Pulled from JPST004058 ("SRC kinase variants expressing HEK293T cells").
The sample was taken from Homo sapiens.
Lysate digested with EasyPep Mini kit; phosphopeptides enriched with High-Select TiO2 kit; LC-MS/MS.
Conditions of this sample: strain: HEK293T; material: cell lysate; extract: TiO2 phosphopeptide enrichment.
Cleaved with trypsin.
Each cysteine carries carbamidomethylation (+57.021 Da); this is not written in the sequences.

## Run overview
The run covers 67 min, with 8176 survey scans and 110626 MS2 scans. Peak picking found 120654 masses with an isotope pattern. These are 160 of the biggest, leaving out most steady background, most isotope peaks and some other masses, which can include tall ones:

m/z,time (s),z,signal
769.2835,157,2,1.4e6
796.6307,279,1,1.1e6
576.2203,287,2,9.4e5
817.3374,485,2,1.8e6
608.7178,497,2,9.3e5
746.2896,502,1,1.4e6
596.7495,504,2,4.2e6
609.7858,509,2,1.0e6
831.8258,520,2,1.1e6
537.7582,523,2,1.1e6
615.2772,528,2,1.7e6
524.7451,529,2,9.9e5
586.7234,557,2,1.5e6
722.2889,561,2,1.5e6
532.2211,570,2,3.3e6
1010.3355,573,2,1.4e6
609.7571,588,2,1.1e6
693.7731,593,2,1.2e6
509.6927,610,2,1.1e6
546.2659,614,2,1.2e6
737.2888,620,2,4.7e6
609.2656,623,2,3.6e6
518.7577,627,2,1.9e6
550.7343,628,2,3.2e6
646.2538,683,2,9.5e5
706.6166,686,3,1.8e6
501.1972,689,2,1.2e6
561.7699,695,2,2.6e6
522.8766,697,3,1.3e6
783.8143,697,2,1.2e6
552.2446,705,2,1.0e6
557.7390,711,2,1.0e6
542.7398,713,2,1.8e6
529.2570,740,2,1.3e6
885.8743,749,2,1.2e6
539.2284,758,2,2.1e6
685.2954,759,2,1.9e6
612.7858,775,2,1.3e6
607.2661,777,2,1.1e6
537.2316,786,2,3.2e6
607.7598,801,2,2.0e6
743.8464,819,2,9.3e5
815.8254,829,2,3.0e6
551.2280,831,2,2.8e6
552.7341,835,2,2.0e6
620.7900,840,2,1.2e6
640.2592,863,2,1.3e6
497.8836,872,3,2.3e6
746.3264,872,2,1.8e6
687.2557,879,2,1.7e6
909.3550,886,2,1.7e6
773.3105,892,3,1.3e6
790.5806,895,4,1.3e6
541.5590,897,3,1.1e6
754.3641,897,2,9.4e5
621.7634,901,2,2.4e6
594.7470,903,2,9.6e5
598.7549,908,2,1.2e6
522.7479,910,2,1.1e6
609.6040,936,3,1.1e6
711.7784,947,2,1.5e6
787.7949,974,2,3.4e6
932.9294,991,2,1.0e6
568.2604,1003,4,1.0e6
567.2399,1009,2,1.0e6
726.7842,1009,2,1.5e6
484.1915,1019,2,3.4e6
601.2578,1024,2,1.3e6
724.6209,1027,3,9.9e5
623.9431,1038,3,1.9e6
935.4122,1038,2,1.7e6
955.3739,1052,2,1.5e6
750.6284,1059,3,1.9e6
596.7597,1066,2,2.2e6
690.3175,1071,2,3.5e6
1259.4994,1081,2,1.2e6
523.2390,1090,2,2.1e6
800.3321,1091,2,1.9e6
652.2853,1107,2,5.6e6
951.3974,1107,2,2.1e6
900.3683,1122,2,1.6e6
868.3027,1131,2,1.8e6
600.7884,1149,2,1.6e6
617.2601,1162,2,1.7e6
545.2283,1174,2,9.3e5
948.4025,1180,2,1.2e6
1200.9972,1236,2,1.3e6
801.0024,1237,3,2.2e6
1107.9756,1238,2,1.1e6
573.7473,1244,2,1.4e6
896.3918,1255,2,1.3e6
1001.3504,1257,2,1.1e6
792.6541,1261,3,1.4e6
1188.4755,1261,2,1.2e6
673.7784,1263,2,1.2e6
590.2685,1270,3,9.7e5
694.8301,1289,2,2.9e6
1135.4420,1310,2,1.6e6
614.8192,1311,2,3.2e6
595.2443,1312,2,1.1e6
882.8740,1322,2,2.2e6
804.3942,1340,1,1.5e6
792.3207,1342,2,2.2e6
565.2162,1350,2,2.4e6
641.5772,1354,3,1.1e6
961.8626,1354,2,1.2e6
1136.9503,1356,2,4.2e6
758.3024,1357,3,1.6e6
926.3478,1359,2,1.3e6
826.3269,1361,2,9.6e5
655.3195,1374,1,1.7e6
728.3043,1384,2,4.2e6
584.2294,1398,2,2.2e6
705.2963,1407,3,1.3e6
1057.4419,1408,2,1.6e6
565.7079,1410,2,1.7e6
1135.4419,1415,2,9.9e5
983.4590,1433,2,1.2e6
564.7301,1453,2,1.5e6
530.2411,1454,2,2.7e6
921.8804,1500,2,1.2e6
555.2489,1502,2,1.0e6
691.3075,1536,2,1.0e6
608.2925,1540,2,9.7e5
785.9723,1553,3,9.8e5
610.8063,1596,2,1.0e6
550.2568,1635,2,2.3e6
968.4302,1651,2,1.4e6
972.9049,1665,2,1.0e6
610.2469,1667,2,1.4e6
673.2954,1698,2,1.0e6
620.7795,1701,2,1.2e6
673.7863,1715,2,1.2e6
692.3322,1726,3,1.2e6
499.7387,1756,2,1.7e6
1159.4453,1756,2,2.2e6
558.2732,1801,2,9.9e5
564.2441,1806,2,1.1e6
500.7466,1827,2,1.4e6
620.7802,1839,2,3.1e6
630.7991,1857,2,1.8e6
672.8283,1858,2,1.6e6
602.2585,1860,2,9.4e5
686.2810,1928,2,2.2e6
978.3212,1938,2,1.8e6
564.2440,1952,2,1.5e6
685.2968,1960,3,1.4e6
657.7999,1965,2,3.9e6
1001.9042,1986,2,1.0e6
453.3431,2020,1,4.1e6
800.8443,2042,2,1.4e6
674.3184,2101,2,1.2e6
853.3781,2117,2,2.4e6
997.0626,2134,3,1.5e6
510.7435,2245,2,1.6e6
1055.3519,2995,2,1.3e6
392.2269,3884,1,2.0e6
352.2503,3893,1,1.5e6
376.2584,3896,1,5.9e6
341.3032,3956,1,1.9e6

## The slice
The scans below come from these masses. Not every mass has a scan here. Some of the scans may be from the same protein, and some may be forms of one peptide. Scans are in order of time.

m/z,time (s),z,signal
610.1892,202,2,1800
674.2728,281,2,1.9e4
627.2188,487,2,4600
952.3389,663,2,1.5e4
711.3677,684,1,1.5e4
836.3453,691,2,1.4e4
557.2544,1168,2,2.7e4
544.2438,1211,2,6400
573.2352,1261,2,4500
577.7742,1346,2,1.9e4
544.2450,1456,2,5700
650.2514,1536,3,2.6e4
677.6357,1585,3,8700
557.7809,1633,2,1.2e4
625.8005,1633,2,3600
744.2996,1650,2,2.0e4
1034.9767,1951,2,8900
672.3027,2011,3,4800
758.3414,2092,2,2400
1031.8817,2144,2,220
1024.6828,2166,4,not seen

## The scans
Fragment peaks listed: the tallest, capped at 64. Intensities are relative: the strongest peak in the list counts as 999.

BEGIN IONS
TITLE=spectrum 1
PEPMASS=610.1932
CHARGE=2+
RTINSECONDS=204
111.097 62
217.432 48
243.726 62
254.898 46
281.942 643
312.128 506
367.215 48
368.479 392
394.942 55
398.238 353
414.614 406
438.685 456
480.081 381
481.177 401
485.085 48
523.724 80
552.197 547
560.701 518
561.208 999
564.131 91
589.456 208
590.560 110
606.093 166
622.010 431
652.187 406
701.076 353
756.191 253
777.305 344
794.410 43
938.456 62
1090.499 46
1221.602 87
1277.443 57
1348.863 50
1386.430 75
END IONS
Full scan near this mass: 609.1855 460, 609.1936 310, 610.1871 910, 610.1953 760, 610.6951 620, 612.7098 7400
Top hit: unknown

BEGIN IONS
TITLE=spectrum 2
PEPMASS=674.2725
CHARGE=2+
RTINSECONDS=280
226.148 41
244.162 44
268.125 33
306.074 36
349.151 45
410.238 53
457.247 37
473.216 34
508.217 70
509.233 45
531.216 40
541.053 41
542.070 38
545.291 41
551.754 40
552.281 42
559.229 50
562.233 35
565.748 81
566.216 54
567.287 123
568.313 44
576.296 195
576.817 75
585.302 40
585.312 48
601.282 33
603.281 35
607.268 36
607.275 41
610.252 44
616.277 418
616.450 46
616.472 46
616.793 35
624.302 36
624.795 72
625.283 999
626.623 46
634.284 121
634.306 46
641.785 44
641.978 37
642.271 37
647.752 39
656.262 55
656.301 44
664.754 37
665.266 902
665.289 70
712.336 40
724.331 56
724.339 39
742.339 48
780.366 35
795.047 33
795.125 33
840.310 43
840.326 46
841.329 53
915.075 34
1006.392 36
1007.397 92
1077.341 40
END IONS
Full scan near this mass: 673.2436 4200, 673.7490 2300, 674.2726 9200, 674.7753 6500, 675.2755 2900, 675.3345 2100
Top hit: ETGQTRS[Phospho]PS[Phospho]PK (prob. 0.75) / ETGQT[Phospho]RSPS[Phospho]PK (prob. 0.10)
Fragments explained for the leading candidate:
* 244.162 = y2+
* 410.238 = y4-H3PO4+
* 508.217 = y4+
* 559.229 = y9++
* 625.283 = precursor-H3PO4++
* 656.301 = b6-NH3+
* 665.266 = precursor-H2O++
* 742.339 = b7-H3PO4+
* 840.326 = b7+
* 1006.392 = b9-H3PO4+

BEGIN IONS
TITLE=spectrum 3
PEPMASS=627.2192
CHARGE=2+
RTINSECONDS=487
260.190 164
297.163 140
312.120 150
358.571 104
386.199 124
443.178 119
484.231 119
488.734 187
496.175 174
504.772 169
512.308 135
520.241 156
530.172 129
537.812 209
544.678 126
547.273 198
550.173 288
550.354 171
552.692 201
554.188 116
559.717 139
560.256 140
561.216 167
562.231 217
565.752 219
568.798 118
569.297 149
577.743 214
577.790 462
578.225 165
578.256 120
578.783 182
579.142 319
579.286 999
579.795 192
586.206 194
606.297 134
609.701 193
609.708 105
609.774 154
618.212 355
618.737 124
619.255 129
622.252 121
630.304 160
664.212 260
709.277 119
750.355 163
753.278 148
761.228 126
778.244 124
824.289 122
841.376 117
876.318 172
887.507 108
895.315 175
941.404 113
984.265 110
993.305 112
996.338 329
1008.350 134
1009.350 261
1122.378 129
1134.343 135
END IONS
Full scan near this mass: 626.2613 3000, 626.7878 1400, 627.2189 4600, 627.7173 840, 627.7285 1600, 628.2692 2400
Top hit: MNNTENCY[Phospho]K (prob. 0.90)
Peaks accounted for:
* 443.178 = b4-H2O+
* 550.173 = y3+
* 552.692 = y8-H2O++
* 578.225 = precursor-H3PO4++
* 618.212 = precursor-H2O++
* 664.212 = y4+
* 1008.350 = y7+
* 1122.378 = y8+

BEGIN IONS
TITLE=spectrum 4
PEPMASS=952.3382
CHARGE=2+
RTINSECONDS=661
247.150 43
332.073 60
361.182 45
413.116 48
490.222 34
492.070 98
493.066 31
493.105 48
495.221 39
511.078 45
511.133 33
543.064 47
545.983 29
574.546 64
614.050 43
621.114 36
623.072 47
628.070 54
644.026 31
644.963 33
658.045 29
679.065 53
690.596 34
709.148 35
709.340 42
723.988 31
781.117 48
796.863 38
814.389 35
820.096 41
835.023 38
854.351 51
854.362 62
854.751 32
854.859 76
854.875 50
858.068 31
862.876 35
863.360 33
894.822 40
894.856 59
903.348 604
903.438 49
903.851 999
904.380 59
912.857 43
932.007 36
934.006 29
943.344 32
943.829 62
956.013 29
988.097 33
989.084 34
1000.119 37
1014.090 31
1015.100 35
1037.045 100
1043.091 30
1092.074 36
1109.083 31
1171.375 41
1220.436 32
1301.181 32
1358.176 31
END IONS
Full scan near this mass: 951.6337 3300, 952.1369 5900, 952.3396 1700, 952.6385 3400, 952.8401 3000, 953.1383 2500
Top hit: RAS[Phospho]VRGS[Phospho]S[Phospho]EEDEDAR (prob. 0.30)
Peaks accounted for:
* 361.182 = y3+
* 490.222 = y4+
* 903.348 = precursor-H3PO4++
* 903.851 = precursor-H3PO4++ isotope
* 943.344 = precursor-H2O++
* 943.829 = precursor-NH3++

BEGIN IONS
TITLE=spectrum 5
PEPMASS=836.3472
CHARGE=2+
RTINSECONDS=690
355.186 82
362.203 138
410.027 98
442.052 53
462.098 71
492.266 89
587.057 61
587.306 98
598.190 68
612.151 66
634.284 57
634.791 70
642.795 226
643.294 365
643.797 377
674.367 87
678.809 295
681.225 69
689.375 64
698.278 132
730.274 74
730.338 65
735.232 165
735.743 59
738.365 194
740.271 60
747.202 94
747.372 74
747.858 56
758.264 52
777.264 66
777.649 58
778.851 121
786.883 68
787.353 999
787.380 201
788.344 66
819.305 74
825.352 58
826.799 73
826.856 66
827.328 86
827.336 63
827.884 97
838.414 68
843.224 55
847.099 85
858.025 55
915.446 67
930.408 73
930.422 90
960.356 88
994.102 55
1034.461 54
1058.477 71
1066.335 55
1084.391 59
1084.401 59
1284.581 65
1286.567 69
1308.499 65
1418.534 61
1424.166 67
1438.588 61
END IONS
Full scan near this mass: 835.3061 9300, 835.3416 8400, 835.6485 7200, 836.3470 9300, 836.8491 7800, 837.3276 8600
Top hit: Y[Phospho]AAPEQNNDPQQSK selected as M+2 (prob. 0.35)
Peaks accounted for:
* 362.203 = y3+
* 587.306 = y5+
* 634.284 = y11-NH3++
* 634.791 = y11-NH3++ isotope
* 642.795 = y11++
* 643.294 = y11++ isotope
* 643.797 = y11++ 2nd isotope
* 740.271 = b6+
* 930.422 = y8+
* 1058.477 = y9+
* 1066.335 = b9-NH3+
* 1284.581 = y11+
* 1308.499 = b11+
* 1418.534 = b12-H2O+

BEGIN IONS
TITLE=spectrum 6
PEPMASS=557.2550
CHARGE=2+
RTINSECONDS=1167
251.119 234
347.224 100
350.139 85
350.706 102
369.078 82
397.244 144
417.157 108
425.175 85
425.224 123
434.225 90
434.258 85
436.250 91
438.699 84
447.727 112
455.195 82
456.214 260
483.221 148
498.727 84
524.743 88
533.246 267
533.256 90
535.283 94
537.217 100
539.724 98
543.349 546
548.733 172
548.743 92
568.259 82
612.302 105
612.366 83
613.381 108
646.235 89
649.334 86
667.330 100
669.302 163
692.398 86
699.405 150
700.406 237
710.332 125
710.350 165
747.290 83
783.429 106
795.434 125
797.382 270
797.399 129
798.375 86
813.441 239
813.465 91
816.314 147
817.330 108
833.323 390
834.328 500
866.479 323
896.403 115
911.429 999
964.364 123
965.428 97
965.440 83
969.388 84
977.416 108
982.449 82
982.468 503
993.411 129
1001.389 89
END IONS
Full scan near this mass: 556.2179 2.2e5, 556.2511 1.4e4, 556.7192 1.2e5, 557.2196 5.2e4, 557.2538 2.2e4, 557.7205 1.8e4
Top hit: MANSS[Phospho]PVLSK (prob. 0.98)
Peaks accounted for:
* 347.224 = y3+
* 397.244 = int. PVLS
* 456.214 = y8++
* 483.221 = y9-NH3++
* 543.349 = y5+
* 548.743 = precursor-NH3++
* 612.366 = y6-H3PO4+
* 669.302 = b7-H3PO4+
* 699.405 = y7-H3PO4+
* 710.350 = y6+
* 797.382 = y7+
* 813.441 = y8-H3PO4+
* 911.429 = y8+
* 965.428 = y9-NH3+
* 982.468 = y9+

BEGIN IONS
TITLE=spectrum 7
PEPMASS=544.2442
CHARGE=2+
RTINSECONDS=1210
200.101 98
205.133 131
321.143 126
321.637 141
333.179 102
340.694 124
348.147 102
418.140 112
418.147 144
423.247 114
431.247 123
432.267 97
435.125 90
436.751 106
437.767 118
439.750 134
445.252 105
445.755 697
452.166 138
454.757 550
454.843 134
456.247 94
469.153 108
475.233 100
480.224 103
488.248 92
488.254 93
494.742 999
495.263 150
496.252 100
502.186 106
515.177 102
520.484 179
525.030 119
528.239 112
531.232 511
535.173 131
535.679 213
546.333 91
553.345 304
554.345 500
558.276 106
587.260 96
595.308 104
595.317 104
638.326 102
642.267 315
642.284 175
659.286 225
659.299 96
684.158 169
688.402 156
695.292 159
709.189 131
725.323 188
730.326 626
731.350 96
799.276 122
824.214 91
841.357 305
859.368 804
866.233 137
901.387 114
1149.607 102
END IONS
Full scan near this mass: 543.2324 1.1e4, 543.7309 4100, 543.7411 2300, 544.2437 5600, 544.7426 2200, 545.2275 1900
Top hit: EVEAQIY[Phospho]R (prob. 0.99)
Peaks accounted for:
* 321.637 = y4-NH3++
* 418.147 = y2+
* 531.232 = y3+
* 642.267 = y4-NH3+
* 659.286 = y4+
* 730.326 = y5+
* 841.357 = y6-H2O+
* 859.368 = y6+

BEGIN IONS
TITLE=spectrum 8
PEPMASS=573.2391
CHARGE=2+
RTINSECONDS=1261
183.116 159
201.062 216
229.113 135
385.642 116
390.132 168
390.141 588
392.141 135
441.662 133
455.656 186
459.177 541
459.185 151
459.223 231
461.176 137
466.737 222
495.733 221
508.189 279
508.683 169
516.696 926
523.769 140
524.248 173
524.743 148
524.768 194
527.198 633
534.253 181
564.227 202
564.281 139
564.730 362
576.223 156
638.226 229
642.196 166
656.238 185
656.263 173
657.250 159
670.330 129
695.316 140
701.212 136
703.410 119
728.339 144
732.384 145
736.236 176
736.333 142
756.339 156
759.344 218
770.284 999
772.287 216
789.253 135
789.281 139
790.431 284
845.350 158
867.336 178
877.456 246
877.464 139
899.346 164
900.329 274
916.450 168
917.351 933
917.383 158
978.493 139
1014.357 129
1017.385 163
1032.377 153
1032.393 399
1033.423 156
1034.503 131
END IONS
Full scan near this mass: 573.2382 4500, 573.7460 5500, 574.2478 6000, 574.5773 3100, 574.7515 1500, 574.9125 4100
Top hit: LDFNEHY[Phospho]K (prob. 0.99)
Peaks accounted for:
* 385.642 = y5++
* 390.141 = y2+
* 459.185 = y6++
* 508.189 = y7-NH3++
* 516.696 = y7++
* 524.248 = precursor-H3PO4++
* 527.198 = y3+
* 564.227 = precursor-H2O++
* 564.730 = precursor-NH3++
* 638.226 = y4-H2O+
* 656.238 = y4+
* 728.339 = a6+
* 756.339 = b6+
* 770.284 = y5+
* 899.346 = y6-H2O+
* 900.329 = y6-NH3+
* 917.351 = y6+
* 1014.357 = y7-H2O+
* 1032.377 = y7+

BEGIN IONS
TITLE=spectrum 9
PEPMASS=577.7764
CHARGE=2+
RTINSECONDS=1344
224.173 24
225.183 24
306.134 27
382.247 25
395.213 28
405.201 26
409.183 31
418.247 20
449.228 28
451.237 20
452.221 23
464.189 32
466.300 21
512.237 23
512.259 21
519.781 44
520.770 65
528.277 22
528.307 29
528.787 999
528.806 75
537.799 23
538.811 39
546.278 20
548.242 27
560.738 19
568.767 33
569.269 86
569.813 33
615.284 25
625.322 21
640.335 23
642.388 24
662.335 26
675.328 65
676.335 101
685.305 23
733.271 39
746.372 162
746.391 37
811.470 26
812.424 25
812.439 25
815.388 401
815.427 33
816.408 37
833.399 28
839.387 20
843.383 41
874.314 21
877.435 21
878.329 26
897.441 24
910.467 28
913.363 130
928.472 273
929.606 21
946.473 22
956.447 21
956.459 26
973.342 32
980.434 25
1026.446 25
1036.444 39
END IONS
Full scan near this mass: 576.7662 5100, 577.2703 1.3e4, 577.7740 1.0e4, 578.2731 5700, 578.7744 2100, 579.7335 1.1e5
Top hit: KLS[Phospho]AEELER (prob. 0.99)
Peaks accounted for:
* 224.173 = b2-H2O+
* 382.247 = b4-H3PO4+
* 409.183 = b3+
* 528.277 = y4-H2O+
* 528.787 = precursor-H3PO4++
* 568.767 = precursor-H2O++
* 675.328 = y5+
* 746.372 = y6+
* 815.388 = y7-H3PO4+
* 913.363 = y7+
* 928.472 = y8-H3PO4+
* 980.434 = b8+
* 1026.446 = y8+

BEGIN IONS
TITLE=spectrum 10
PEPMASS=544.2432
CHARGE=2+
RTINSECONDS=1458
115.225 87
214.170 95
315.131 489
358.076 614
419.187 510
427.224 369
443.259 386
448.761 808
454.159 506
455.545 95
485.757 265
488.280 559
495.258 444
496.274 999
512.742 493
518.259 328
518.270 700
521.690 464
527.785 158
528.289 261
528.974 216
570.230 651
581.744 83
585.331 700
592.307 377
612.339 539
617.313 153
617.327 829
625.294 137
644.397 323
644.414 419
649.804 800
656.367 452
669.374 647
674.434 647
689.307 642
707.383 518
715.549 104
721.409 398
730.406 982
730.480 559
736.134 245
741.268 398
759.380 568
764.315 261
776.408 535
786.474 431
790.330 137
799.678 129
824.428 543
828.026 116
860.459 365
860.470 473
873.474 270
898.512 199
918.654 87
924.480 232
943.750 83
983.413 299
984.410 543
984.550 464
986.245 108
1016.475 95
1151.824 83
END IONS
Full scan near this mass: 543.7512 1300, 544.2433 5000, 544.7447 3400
Top hit: NY[Phospho]IVVDER (prob. 0.98)
Peaks accounted for:
* 358.076 = b2+
* 419.187 = y3+
* 495.258 = precursor-H3PO4++
* 518.259 = y4+
* 570.230 = b4+
* 617.327 = y5+
* 730.406 = y6+

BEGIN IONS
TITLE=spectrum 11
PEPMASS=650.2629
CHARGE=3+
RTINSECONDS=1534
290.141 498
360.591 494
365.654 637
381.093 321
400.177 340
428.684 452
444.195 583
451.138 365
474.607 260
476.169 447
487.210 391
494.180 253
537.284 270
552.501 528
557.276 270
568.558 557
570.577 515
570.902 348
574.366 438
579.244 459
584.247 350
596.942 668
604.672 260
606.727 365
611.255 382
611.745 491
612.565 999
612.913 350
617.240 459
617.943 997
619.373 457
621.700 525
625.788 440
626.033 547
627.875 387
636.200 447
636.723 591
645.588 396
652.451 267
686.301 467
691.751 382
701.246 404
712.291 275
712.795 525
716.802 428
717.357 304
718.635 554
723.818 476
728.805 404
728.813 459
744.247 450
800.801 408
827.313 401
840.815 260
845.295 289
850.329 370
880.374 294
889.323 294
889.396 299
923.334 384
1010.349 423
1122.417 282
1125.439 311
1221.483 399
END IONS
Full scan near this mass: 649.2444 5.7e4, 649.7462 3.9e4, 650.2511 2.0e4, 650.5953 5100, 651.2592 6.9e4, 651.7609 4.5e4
Top hit: IHY[Phospho]PHVY[Phospho]DSQAEAMK (prob. 0.90)
Peaks accounted for:
* 476.169 = b3-H2O+
* 494.180 = b3+
* 611.255 = y10++
* 612.565 = y14+++
* 636.723 = b9++
* 691.751 = b10-H2O++
* 800.801 = b12++
* 827.313 = b13-H2O++
* 840.815 = y13-H2O++
* 1122.417 = y9+
* 1221.483 = y10+

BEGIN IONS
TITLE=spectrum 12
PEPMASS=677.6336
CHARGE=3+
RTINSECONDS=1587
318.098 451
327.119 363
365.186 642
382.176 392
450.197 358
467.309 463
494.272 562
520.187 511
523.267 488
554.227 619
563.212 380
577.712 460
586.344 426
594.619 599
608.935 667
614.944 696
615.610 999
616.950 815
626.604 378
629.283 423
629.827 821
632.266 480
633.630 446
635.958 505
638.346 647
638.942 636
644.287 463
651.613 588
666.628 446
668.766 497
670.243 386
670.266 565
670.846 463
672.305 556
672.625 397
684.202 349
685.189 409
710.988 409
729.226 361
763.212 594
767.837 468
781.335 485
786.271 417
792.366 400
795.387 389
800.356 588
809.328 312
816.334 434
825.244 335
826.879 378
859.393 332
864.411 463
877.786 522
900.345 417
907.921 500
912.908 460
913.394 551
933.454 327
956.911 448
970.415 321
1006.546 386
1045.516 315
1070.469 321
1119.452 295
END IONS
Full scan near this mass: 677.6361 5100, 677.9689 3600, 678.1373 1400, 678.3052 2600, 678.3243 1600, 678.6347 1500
Top hit: TSQDY[Phospho]QALTVHDNLAM[Oxidation]K (prob. 0.50) / TSQDYQALT[Phospho]VHDNLAM[Oxidation]K (prob. 0.05)
Fragments explained for the leading candidate:
* 365.186 = y3+
* 614.944 = y15+++
* 800.356 = y13++
* 912.908 = y15-H2O++
* 913.394 = y15-NH3++
* 956.911 = y16-NH3++

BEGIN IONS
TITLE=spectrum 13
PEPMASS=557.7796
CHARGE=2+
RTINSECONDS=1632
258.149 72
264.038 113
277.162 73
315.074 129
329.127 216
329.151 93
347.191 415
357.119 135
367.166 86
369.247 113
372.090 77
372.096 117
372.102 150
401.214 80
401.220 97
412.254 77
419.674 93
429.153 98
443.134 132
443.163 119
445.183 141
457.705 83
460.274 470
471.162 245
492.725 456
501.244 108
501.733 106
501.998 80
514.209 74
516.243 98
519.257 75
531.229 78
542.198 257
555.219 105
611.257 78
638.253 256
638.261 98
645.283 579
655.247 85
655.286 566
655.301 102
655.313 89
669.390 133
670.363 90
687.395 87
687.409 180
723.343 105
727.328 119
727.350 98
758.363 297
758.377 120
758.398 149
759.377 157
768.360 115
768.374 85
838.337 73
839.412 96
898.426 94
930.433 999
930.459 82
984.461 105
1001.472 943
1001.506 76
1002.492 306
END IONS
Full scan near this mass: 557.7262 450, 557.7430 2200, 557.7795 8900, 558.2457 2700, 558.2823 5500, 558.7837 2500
Top hit: LAY[Phospho]QVLAEK (prob. 0.99)
Peaks accounted for:
* 258.149 = y2-H2O+
* 315.074 = int. AY[Phospho]
* 347.191 = y3+
* 372.096 = int. Y[Phospho]Q
* 412.254 = int. QVLA
* 443.134 = int. AY[Phospho]Q
* 460.274 = y4+
* 471.162 = int. Y[Phospho]QV
* 492.725 = y8-NH3++
* 501.244 = y8++
* 638.261 = b5-NH3+
* 655.286 = b5+
* 669.390 = y6-H2O+
* 687.409 = y6+
* 768.374 = b6+
* 839.412 = b7+
* 930.433 = y7+
* 984.461 = y8-NH3+
* 1001.472 = y8+

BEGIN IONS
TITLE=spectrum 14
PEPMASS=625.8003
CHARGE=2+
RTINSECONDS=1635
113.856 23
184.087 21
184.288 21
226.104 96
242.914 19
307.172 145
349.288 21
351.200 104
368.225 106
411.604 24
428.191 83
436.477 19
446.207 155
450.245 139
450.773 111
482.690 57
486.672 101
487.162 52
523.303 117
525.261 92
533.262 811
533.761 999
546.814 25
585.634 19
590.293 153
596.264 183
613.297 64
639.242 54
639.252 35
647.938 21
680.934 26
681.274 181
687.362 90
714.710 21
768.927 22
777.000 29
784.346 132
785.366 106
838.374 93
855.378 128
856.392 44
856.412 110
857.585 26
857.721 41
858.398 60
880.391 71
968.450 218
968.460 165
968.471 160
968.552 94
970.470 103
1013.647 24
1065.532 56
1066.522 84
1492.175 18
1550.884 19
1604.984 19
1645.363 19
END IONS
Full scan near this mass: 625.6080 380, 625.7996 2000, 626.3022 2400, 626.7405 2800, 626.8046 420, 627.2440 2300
Top hit: ANPLAY[Phospho]GISHK (prob. 0.98)
Peaks accounted for:
* 428.191 = y7++
* 523.303 = y5-H2O+
* 533.262 = y9++
* 533.761 = y9++ isotope
* 590.293 = y10++
* 784.346 = y6+
* 855.378 = y7+
* 880.391 = b8+
* 968.460 = y8+
* 1065.532 = y9+

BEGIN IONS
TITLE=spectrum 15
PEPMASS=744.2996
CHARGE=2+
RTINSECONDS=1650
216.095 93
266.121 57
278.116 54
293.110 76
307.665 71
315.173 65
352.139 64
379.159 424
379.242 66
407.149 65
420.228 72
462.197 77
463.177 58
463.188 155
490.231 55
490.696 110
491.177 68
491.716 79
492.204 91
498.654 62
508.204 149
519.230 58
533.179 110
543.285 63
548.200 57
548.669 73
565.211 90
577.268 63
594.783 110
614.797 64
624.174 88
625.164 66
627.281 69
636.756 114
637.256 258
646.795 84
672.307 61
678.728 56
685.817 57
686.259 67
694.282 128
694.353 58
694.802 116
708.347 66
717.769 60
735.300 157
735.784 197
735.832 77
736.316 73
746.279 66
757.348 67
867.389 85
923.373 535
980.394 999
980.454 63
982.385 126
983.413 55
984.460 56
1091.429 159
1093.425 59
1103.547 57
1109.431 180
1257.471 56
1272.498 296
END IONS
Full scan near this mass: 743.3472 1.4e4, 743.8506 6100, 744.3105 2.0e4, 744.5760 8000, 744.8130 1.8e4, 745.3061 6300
Top hit: TNYEGPYY[Phospho]ICK (prob. 0.55) / TNYEGPY[Phospho]YICK (prob. 0.40)
Fragments explained for the leading candidate:
* 216.095 = b2+
* 379.159 = b3+
* 420.228 = y3+
* 462.197 = y6++
* 490.696 = y7++
* 491.177 = b4-NH3+
* 508.204 = b4+
* 548.200 = b5-NH3+
* 636.756 = y9++
* 735.300 = precursor-H2O++
* 735.784 = precursor-NH3++
* 923.373 = y6+
* 980.394 = y7+
* 1091.429 = y8-H2O+
* 1109.431 = y8+
* 1272.498 = y9+

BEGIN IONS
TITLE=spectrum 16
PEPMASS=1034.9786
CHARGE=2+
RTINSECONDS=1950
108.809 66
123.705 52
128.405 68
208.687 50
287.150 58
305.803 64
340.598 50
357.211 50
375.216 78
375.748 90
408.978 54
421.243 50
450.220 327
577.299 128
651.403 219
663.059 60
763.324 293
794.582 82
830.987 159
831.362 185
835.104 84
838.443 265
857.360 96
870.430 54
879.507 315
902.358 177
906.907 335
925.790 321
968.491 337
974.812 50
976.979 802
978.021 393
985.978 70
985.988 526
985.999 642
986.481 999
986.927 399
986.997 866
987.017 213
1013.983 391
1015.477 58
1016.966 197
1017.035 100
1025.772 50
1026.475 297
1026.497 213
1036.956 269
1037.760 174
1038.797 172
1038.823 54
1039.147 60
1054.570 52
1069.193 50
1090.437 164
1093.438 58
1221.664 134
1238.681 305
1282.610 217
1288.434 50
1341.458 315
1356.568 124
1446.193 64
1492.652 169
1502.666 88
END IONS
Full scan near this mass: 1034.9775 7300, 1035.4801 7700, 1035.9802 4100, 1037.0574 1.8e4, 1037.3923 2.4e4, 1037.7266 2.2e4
Top hit: GSVILDSGHLS[Phospho]TASSSDDLK (prob. 0.20) / GSVILDSGHLSTASSS[Phospho]DDLK (prob. 0.10) / GSVILDSGHLSTASS[Phospho]SDDLK (prob. 0.10) / GSVILDSGHLSTAS[Phospho]SSDDLK (prob. 0.10)
Fragments explained for the leading candidate:
* 357.211 = b4+
* 375.216 = y3+
* 985.988 = precursor-H3PO4++
* 986.481 = precursor-H3PO4++ isotope
* 1026.475 = precursor-NH3++
* 1090.437 = y10+
* 1492.652 = b15+

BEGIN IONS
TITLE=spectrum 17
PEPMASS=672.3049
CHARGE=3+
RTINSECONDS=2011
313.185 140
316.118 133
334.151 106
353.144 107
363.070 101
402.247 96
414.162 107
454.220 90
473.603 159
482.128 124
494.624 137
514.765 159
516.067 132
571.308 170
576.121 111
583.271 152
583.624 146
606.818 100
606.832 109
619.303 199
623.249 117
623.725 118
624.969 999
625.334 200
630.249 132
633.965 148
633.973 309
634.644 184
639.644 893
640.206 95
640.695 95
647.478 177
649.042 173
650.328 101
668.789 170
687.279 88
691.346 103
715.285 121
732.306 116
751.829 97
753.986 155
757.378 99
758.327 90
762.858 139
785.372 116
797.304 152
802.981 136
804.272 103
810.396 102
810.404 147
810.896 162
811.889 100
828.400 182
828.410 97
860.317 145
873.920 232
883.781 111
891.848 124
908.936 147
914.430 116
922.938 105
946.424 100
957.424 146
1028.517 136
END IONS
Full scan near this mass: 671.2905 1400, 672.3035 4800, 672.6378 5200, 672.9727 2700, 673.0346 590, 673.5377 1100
Top hit: TS[Phospho]QDYQALTVHDNLAMK (prob. 0.60) / TSQDY[Phospho]QALTVHDNLAMK (prob. 0.30) / T[Phospho]SQDYQALTVHDNLAMK (prob. 0.10)
Fragments explained for the leading candidate:
* 313.185 = int. QAL
* 414.162 = b4-H3PO4+
* 514.765 = y9++
* 571.308 = y10++
* 606.818 = y11++
* 639.644 = precursor-H3PO4+++
* 691.346 = y6+
* 810.396 = y7-H2O+
* 828.400 = y7+
* 873.920 = y15++
* 957.424 = y16++
* 1028.517 = y9+

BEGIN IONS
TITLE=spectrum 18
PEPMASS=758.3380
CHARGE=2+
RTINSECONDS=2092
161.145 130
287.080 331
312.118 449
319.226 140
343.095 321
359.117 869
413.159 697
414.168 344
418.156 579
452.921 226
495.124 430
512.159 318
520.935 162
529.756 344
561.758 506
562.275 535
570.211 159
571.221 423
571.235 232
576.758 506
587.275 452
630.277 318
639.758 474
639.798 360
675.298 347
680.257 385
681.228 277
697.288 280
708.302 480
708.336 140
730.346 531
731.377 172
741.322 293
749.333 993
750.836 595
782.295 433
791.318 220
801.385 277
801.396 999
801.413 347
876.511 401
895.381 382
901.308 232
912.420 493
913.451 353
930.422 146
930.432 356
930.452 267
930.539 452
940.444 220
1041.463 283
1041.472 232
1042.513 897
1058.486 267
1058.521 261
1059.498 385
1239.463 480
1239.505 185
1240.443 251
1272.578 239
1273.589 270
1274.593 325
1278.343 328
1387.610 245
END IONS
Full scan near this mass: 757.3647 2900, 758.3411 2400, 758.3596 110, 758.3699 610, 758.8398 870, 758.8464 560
Top hit: QDDVQEAY[Phospho]NLIK (prob. 0.99)
Peaks accounted for:
* 359.117 = b3+
* 529.756 = y8++
* 697.288 = b6-H2O+
* 730.346 = y5+
* 749.333 = precursor-H2O++
* 801.396 = y6+
* 912.420 = y7-H2O+
* 930.432 = y7+
* 1041.463 = y8-NH3+
* 1058.486 = y8+
* 1239.463 = b10-NH3+
* 1272.578 = y10+
* 1273.589 = y10+ isotope
* 1274.593 = y10+ 2nd isotope
* 1387.610 = y11+

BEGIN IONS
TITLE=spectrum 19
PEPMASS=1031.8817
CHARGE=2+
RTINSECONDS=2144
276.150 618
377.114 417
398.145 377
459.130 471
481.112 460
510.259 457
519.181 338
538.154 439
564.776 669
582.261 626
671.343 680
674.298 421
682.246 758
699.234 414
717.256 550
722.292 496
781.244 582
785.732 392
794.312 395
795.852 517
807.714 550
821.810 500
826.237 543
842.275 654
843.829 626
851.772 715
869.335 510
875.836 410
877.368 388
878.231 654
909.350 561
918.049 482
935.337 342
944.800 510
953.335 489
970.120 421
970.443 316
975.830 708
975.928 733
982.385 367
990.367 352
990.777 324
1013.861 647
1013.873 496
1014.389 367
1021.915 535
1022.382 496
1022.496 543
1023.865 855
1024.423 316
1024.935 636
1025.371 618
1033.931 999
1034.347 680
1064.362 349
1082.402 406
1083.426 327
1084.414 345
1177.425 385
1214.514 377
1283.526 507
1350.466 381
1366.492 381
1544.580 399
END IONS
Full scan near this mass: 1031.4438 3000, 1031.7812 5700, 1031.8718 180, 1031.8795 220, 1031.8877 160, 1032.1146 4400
Top hit: CSECQDSLTNWYY[Phospho]EK (prob. 0.95)
Peaks accounted for:
* 276.150 = y2+
* 377.114 = b3+
* 519.181 = y3+
* 682.246 = y4+
* 843.829 = y12++
* 982.385 = y6+
* 1064.362 = b9-NH3+
* 1083.426 = y7+
* 1177.425 = b10-H2O+
* 1283.526 = y9+
* 1544.580 = b12+

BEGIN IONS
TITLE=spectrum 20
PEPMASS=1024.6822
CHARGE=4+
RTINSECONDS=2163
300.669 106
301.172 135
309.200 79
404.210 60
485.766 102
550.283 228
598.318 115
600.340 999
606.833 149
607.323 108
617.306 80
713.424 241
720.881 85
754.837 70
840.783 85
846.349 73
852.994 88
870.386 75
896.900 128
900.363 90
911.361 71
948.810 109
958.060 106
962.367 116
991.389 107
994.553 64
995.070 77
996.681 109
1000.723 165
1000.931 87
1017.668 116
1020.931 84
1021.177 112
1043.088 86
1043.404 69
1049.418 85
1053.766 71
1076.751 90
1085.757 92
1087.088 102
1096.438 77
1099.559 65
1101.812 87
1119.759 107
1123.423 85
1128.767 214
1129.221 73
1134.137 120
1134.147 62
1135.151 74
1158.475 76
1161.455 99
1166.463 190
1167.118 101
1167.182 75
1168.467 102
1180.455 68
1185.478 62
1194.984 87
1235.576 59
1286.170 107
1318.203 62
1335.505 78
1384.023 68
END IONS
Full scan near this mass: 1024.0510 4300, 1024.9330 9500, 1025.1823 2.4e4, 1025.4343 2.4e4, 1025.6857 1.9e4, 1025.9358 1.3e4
Top hit: LKNGFPHPEPDCNPSEAAS[Phospho]EESNS[Phospho]EIEQEIPVEQK (prob. 0.15) / LKNGFPHPEPDCNPSEAASEES[Phospho]NS[Phospho]EIEQEIPVEQK (prob. 0.10) / LKNGFPHPEPDCNPS[Phospho]EAASEESNS[Phospho]EIEQEIPVEQK (prob. 0.10) / LKNGFPHPEPDCNPSEAAS[Phospho]EES[Phospho]NSEIEQEIPVEQK (prob. 0.10)
Fragments explained for the leading candidate:
* 300.669 = y5++
* 404.210 = y3+
* 485.766 = y8++
* 550.283 = y9++
* 598.318 = y10-NH3++
* 600.340 = y5+
* 606.833 = y10++
* 713.424 = y6+
* 754.837 = y12++
* 1099.559 = y9+
* 1185.478 = b21-NH3++
* 1194.984 = y20-NH3++

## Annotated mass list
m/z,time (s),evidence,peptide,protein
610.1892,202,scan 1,unknown,-
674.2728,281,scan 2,ETGQTRS[Phospho]PS[Phospho]PK (site uncertain),CWC25
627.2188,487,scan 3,MNNTENCY[Phospho]K,TUBGCP3
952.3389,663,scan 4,RAS[Phospho]VRGS[Phospho]S[Phospho]EEDEDAR (only a guess),"LEMD2, if the peptide is right"
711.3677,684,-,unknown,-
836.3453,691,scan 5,Y[Phospho]AAPEQNNDPQQSK selected as M+2 (only a guess),"WDR36, if the peptide is right"
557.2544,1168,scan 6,MANSS[Phospho]PVLSK,CWC25
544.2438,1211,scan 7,EVEAQIY[Phospho]R,MTX3
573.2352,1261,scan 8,LDFNEHY[Phospho]K,TUBGCP3
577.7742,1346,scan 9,KLS[Phospho]AEELER,CWC25
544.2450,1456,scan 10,NY[Phospho]IVVDER,MYO18A
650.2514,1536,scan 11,IHY[Phospho]PHVY[Phospho]DSQAEAMK,ASCC3
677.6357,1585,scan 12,TSQDY[Phospho]QALTVHDNLAM[Oxidation]K (uncertain),"NCAPG, if the peptide is right"
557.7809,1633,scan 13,LAY[Phospho]QVLAEK,NCAPG
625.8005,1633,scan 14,ANPLAY[Phospho]GISHK,ASCC3
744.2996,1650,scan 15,TNYEGPYY[Phospho]ICK (site uncertain),ZC3H7A
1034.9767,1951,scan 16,GSVILDSGHLS[Phospho]TASSSDDLK (only a guess),"MYO18A, if the peptide is right"
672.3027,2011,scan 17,TS[Phospho]QDYQALTVHDNLAMK (site uncertain),NCAPG
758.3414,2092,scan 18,QDDVQEAY[Phospho]NLIK,IFT56
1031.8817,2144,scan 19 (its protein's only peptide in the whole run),CSECQDSLTNWYY[Phospho]EK,LIMK2 (rests on one peptide)
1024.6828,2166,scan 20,LKNGFPHPEPDCNPSEAAS[Phospho]EESNS[Phospho]EIEQEIPVEQK (only a guess),"DDX21, if the peptide is right"

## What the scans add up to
- Scans 2, 6 and 9: 3 peptides of Pre-mRNA-splicing factor CWC25 homolog (CWC25, Q9NXE8). These scans cover residues 214-223, 310-320 and 335-343 of its 425 residues.
- Scans 3 and 8: 2 peptides of Gamma-tubulin complex component 3 (TUBGCP3, Q96CW5). These scans cover residues 268-276 and 880-887 of its 907 residues.
- Scans 11 and 14: 2 peptides of Activating signal cointegrator 1 complex subunit 3 (ASCC3, Q8N3C0). These scans cover residues 400-414 and 928-938 of its 2202 residues.
- Scans 13 and 17: 2 peptides of Condensin complex subunit 3 (NCAPG, Q9BPX3). These scans cover residues 227-235 and 817-833 of its 1015 residues. Scan 12 may belong here too.